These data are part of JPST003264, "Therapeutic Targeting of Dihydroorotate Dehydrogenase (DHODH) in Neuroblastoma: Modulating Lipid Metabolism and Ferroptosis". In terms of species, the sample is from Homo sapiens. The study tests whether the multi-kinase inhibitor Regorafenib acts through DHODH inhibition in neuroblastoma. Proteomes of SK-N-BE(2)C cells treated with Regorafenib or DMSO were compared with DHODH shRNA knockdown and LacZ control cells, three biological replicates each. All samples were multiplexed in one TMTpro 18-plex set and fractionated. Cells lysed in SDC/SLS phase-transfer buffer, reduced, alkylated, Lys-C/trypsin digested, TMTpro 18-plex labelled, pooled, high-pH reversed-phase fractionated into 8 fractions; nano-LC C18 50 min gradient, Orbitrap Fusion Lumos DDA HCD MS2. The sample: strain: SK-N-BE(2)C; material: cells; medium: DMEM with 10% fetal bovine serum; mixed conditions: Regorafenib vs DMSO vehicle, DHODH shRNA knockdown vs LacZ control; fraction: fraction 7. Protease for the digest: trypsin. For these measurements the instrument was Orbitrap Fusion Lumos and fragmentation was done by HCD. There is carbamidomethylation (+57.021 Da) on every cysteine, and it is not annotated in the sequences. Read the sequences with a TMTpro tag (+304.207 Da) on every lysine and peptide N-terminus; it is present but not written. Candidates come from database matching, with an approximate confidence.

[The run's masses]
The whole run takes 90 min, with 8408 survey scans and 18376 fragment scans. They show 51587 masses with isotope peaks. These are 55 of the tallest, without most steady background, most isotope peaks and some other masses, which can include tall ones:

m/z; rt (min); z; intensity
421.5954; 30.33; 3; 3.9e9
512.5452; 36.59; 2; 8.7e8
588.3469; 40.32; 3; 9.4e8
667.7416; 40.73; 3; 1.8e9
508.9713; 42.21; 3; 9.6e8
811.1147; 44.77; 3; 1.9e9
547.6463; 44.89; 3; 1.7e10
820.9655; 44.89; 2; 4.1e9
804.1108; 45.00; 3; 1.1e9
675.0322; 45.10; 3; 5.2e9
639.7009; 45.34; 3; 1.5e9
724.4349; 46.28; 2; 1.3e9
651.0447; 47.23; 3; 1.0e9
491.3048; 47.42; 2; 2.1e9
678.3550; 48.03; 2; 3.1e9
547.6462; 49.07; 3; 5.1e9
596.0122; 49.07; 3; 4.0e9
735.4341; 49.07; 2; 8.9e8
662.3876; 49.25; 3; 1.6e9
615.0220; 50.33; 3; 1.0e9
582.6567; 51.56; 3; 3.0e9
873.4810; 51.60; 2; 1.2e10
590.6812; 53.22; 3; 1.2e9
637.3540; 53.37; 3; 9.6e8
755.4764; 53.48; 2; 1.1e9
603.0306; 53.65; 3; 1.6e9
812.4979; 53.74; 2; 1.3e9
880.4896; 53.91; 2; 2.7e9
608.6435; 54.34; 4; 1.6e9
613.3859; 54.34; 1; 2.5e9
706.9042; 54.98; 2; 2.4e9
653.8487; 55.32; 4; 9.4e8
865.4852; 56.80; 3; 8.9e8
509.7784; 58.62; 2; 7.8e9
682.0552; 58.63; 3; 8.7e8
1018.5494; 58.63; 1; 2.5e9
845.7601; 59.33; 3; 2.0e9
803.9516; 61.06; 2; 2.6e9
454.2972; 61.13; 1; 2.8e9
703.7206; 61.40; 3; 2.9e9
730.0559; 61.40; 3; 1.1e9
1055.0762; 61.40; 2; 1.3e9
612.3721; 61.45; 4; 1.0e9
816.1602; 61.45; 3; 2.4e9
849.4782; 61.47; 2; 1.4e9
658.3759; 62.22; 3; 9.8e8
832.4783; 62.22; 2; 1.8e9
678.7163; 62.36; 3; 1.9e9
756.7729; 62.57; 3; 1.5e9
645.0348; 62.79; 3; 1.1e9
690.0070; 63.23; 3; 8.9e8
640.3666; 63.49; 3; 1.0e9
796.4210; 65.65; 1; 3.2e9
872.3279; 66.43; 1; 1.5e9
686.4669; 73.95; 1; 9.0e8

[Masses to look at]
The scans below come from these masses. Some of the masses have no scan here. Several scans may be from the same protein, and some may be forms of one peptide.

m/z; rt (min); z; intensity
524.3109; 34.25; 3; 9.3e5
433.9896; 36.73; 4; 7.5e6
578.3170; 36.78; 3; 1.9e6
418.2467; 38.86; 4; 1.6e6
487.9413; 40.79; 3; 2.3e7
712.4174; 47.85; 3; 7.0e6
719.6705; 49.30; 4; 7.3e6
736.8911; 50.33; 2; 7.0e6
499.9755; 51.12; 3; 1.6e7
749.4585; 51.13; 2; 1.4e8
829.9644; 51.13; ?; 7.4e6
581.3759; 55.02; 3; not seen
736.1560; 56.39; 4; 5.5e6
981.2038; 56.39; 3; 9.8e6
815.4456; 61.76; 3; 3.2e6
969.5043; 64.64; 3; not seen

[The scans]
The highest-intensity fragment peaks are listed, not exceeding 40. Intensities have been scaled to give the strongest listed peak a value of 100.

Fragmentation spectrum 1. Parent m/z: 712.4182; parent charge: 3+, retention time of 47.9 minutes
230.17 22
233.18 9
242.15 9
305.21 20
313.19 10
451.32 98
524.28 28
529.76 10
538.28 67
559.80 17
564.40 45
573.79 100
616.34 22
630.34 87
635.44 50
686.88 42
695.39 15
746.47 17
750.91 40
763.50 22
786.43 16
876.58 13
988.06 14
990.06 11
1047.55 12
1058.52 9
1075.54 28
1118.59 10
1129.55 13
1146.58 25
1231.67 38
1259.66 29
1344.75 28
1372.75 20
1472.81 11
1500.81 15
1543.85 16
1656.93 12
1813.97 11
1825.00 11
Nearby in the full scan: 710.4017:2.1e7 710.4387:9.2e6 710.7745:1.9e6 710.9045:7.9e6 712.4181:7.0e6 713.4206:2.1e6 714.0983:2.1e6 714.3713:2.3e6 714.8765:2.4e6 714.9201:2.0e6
Best candidate: ERNQNEALLQAIK
Est. probability: 99%
From: Tetratricopeptide repeat protein 4 (TTC4, O95801)
Peak annotations: 242.15 internal LQ; 305.21 whole tag; 313.19 internal LQA; 451.32 y1; 529.76 b6-NH3++; 538.28 b6++; 564.40 y2; 573.79 b7++; 630.34 b8++; 635.44 y3; 686.88 b9++; 746.47 y4-NH3; 750.91 b10++; 763.50 y4; 786.43 b11++; 876.58 y5; 1047.55 a6; 1058.52 b6-NH3; 1075.54 b6; 1118.59 a7; 1129.55 b7-NH3; 1146.58 b7; 1231.67 a8; 1259.66 b8; 1344.75 a9; 1372.75 b9; 1472.81 a10; 1500.81 b10

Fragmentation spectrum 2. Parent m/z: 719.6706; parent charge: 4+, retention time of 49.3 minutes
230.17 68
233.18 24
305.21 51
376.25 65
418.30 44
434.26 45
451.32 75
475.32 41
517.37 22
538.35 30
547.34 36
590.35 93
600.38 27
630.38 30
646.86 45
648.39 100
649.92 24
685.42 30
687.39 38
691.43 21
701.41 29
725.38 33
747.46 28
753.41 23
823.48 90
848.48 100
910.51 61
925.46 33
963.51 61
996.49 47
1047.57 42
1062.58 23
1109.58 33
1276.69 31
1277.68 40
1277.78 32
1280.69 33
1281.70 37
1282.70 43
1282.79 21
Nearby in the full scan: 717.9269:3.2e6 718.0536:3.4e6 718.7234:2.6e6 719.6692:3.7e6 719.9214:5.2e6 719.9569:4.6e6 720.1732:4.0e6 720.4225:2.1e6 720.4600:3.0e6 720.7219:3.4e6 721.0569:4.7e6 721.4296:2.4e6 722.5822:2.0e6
Best candidate: KVTYVVIGDGRDEEIAAK
Est. probability: 60%
Alternative assignments: anything else 40%
From: Protein phosphatase EYA3 (EYA3, Q99504), if the peptide is right
Peak annotations: 305.21 whole tag; 451.32 y1; 600.38 b5++; 646.86 y9++; 649.92 b6++; 1062.58 y7-NH3

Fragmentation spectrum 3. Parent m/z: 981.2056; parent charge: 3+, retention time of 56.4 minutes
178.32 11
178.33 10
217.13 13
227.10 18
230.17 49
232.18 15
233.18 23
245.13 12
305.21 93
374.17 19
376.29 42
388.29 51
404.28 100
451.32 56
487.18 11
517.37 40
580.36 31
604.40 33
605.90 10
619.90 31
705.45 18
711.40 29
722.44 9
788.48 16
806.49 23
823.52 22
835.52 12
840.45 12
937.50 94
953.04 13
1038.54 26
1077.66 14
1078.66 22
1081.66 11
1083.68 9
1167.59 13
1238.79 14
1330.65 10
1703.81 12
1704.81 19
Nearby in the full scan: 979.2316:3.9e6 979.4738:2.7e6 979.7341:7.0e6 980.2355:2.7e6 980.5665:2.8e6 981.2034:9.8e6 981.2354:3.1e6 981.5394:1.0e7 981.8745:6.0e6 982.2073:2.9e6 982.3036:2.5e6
Best candidate: VLSTTKPFEYETPEMEK
Est. probability: 99%
From: Gamma-interferon-inducible protein 16 (IFI16, Q16666)
Peak annotations: 217.13 internal PF-CO; 227.10 internal PE; 245.13 internal PF; 305.21 whole tag; 374.17 internal PFE; 376.29 a1; 404.28 b1; 451.32 y1; 487.18 internal PEME; 517.37 b2; 580.36 y2; 604.40 b3; 619.90 b6++; 705.45 b4; 711.40 y3; 722.44 internal STTK; 788.48 b5-H2O; 806.49 b5; 840.45 y4; 937.50 y5; 1038.54 y6; 1167.59 y7; 1238.79 b6; 1330.65 y8; 1703.81 y11; 1704.81 y11 isotope

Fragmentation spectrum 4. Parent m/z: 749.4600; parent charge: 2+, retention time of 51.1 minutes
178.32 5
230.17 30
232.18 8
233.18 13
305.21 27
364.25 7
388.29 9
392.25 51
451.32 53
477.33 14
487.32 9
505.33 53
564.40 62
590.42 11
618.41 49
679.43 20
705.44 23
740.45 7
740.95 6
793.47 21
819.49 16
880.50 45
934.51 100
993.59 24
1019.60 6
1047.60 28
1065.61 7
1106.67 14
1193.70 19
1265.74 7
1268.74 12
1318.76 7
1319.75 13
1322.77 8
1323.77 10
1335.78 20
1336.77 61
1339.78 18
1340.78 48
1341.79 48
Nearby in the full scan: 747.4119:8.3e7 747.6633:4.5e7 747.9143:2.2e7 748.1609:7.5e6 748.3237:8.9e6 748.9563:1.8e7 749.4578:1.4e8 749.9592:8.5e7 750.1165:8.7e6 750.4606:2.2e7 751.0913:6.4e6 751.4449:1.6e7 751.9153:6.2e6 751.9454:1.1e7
Best candidate: SLLSNDLK
Est. probability: 99%
From: Gamma-interferon-inducible protein 16 (IFI16, Q16666) (or a close relative)
Peak annotations: 305.21 whole tag; 364.25 a1; 392.25 b1; 451.32 y1; 477.33 a2; 487.32 b2-H2O; 505.33 b2; 564.40 y2; 590.42 a3; 618.41 b3; 679.43 y3; 705.44 b4; 740.45 precursor-H2O++; 740.95 precursor-NH3++; 793.47 y4; 819.49 b5; 880.50 y5; 934.51 b6; 993.59 y6; 1019.60 a7; 1047.60 b7; 1106.67 y7

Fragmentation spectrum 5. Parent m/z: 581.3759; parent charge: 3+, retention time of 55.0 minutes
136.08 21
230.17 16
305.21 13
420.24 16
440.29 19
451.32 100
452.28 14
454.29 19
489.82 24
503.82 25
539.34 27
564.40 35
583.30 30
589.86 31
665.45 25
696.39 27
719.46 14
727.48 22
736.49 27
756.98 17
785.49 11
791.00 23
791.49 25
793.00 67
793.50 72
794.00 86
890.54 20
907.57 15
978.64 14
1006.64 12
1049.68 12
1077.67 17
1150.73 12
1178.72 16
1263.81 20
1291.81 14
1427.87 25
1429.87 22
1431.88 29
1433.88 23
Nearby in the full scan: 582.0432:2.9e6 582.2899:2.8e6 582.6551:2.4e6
Best candidate: RLLGYVATLK
Est. probability: 99%
From: Cold shock domain-containing protein E1 (CSDE1, O75534)
Peak annotations: 136.08 immonium Y; 305.21 whole tag; 451.32 y1; 454.29 b5++; 503.82 b6++; 539.34 b7++; 564.40 y2; 589.86 b8++; 665.45 y3; 719.46 y4-NH3; 727.48 b4-NH3; 736.49 y4; 890.54 b5-NH3; 907.57 b5; 978.64 a6; 1006.64 b6; 1049.68 a7; 1077.67 b7; 1150.73 a8; 1178.72 b8; 1263.81 a9; 1291.81 b9

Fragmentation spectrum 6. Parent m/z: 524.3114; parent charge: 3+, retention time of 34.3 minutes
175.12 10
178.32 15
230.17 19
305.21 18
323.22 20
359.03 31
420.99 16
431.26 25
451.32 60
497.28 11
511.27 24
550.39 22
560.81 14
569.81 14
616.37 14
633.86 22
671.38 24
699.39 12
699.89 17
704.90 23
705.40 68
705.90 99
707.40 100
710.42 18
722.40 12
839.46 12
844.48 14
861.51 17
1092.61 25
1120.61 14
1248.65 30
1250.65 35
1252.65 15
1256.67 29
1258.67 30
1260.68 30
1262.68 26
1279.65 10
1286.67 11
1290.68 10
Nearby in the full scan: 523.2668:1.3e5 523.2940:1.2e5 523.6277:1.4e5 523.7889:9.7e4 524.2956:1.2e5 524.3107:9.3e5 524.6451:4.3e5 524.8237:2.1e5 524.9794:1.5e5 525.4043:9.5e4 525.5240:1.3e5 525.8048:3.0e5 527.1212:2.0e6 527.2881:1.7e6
Best candidate: RATVECVK
Est. probability: 99%
From: Cold shock domain-containing protein E1 (CSDE1, O75534)
Peak annotations: 305.21 whole tag; 431.26 b5++; 451.32 y1; 511.27 b6++; 550.39 y2; 560.81 b7++; 616.37 b3-NH3; 710.42 y3; 839.46 y4; 844.48 b5-NH3; 861.51 b5; 1092.61 a7; 1120.61 b7

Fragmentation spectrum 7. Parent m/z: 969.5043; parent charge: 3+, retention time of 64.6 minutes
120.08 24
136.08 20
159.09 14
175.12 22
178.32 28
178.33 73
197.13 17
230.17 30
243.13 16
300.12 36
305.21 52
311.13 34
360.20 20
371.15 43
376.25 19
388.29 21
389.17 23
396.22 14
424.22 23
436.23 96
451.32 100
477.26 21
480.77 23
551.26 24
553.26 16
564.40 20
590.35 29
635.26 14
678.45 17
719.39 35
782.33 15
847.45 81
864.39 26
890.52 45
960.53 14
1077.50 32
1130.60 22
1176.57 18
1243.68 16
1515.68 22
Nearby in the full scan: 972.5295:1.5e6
Best candidate: GDLEQLTSLLQNNVNVNAQN(deam)GFGR
Est. probability: 90%
From: Cyclin-dependent kinase 4 inhibitor C (CDKN2C, P42773)
Peak annotations: 120.08 immonium F; 175.12 y1; 305.21 whole tag; 436.23 y4; 477.26 b2; 551.26 y5; 590.35 b3; 719.39 b4; 847.45 b5; 864.39 y8; 960.53 b6; 1077.50 y10; 1130.60 b8-H2O; 1176.57 y11; 1243.68 b9-H2O; 1515.68 y14-NH3

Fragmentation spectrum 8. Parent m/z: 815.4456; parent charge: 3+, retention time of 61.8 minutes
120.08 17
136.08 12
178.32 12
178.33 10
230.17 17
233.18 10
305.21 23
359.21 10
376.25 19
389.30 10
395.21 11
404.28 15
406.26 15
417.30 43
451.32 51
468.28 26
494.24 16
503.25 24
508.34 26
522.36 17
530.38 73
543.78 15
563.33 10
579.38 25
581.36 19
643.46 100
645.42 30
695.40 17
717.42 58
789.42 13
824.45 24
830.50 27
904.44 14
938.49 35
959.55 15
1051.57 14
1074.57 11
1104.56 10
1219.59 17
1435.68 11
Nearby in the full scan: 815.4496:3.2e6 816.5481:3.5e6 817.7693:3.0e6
Best candidate: GNNQADTVDFSIISVAGK
Est. probability: 90%
From: Mediator of RNA polymerase II transcription subunit 1 (MED1, Q15648)
Peak annotations: 120.08 immonium F; 305.21 whole tag; 451.32 y1; 508.34 y2; 579.38 y3; 789.42 b5; 904.44 b6; 1104.56 b8; 1219.59 b9; 1435.68 b11-H2O

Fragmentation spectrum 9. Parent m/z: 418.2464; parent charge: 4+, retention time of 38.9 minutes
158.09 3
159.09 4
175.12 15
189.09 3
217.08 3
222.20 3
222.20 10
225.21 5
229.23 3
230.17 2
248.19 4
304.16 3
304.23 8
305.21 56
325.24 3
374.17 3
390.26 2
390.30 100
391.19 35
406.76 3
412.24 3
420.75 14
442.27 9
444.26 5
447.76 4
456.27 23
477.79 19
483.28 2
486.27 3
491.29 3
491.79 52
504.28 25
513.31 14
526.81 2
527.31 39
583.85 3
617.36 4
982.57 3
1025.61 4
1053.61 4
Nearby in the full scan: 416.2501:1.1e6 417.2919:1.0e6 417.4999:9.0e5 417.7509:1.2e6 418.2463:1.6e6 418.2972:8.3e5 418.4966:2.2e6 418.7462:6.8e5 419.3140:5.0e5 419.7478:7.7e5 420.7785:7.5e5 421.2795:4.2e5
Best candidate: RHLEAAALLSER
Est. probability: 98%
From: tRNA (adenine(58)-N(1))-methyltransferase non-catalytic subunit TRM6 (TRMT6, Q9UJA5)
Peak annotations: 158.09 y1-NH3; 175.12 y1; 189.09 internal SE-CO; 217.08 internal SE; 304.16 y2; 305.21 whole tag; 374.17 y3-NH3; 391.19 y3; 412.24 b4-NH3++; 420.75 b4++; 447.76 b5-NH3++; 456.27 b5++; 483.28 b6-NH3++; 486.27 y4-H2O; 491.79 b6++; 504.28 y4; 527.31 b7++; 583.85 b8++; 617.36 y5; 982.57 b6; 1025.61 a7; 1053.61 b7

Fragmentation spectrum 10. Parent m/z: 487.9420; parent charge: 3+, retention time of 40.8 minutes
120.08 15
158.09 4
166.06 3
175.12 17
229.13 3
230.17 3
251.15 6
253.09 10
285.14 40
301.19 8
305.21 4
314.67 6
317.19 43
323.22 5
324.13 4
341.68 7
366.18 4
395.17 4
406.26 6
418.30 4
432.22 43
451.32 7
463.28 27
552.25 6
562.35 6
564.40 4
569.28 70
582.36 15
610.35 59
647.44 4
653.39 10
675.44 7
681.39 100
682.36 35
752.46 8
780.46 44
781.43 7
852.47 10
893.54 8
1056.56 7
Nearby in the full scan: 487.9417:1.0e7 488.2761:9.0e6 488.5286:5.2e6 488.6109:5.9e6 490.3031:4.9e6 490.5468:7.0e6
Best candidate: TGFAVIHDAAR
Est. probability: 99%
From: Cyclin-dependent kinase 4 inhibitor C (CDKN2C, P42773)
Peak annotations: 120.08 immonium F; 158.09 y1-NH3; 175.12 y1; 229.13 y2-NH3; 251.15 internal IH; 253.09 internal HD; 285.14 y5++; 305.21 whole tag; 317.19 y3; 324.13 internal HDA; 341.68 y6++; 366.18 internal IHD; 395.17 internal HDAA; 406.26 b1; 432.22 y4; 463.28 b2; 552.25 y5-NH3; 569.28 y5; 582.36 a3; 610.35 b3; 653.39 a4; 681.39 b4; 682.36 y6; 752.46 a5; 780.46 b5; 781.43 y7; 852.47 y8; 893.54 b6; 1056.56 y10

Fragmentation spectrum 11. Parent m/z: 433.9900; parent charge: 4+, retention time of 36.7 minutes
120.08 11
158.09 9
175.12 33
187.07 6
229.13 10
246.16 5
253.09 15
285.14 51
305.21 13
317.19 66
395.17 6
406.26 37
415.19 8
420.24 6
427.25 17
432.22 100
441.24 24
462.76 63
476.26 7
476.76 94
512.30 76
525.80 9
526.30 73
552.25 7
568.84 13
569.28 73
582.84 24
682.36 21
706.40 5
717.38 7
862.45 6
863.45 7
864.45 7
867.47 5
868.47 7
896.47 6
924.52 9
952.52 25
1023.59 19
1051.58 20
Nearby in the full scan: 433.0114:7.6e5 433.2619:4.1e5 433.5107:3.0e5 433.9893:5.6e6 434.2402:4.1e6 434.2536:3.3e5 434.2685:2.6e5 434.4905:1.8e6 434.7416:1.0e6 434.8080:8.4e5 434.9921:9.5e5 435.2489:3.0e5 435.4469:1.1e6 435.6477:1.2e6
Compared with scan 10, the neutral mass is about 271.13 Da heavier. Shared peaks include that scan's y1, y3, y4, y5, y5++ and y6. Shifted by that mass: scan 10's b4 to 952.52 (b6 here), b5 to 1051.58 (b7 here).
Best candidate: DRTGFAVIHDAAR
Est. probability: 99%
From: Cyclin-dependent kinase 4 inhibitor C (CDKN2C, P42773)
Peak annotations: 120.08 immonium F; 158.09 y1-NH3; 175.12 y1; 187.07 internal DA; 229.13 y2-NH3; 246.16 y2; 253.09 internal HD; 285.14 y5++; 305.21 whole tag; 317.19 y3; 395.17 internal HDAA; 415.19 y4-NH3; 420.24 b1; 432.22 y4; 441.24 b5++; 476.76 b6++; 526.30 b7++; 552.25 y5-NH3; 569.28 y5; 582.84 b8++; 682.36 y6; 717.38 b4-NH3; 864.45 b5-NH3; 924.52 a6; 952.52 b6; 1023.59 a7; 1051.58 b7

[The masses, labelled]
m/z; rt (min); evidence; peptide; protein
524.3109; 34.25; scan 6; RATVECVK; CSDE1
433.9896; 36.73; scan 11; DRTGFAVIHDAAR; CDKN2C
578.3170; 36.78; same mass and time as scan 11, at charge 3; DRTGFAVIHDAAR; CDKN2C
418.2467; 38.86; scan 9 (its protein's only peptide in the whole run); RHLEAAALLSER; TRMT6 (rests on one peptide)
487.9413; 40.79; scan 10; TGFAVIHDAAR; CDKN2C
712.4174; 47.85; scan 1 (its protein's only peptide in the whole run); ERNQNEALLQAIK; TTC4 (rests on one peptide)
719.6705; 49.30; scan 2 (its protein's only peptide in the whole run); KVTYVVIGDGRDEEIAAK (uncertain); EYA3, if the peptide is right (rests on one peptide)
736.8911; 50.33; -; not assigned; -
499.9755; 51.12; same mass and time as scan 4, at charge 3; SLLSNDLK; IFI16 (or a close relative)
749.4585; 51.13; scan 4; SLLSNDLK; IFI16 (or a close relative)
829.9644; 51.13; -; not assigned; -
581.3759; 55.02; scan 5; RLLGYVATLK; CSDE1
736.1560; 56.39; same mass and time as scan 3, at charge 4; VLSTTKPFEYETPEMEK; IFI16
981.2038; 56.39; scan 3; VLSTTKPFEYETPEMEK; IFI16
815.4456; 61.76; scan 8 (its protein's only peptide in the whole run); GNNQADTVDFSIISVAGK; MED1 (rests on one peptide)
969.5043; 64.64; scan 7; GDLEQLTSLLQNNVNVNAQN(deam)GFGR; CDKN2C

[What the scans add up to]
- Scans 3 and 4: 2 peptides of Gamma-interferon-inducible protein 16 (IFI16, Q16666). These scans cover residues 27-34 and 209-225 of its 785 residues. 1 of the peptides could also come from a close relative.
- Scans 5 and 6: 2 peptides of Cold shock domain-containing protein E1 (CSDE1, O75534). These scans cover residues 518-527 and 675-682 of its 798 residues.
- Scans 7, 10 and 11: 3 peptides of Cyclin-dependent kinase 4 inhibitor C (CDKN2C, P42773). These scans cover residues 16-39 and 67-79 of its 168 residues.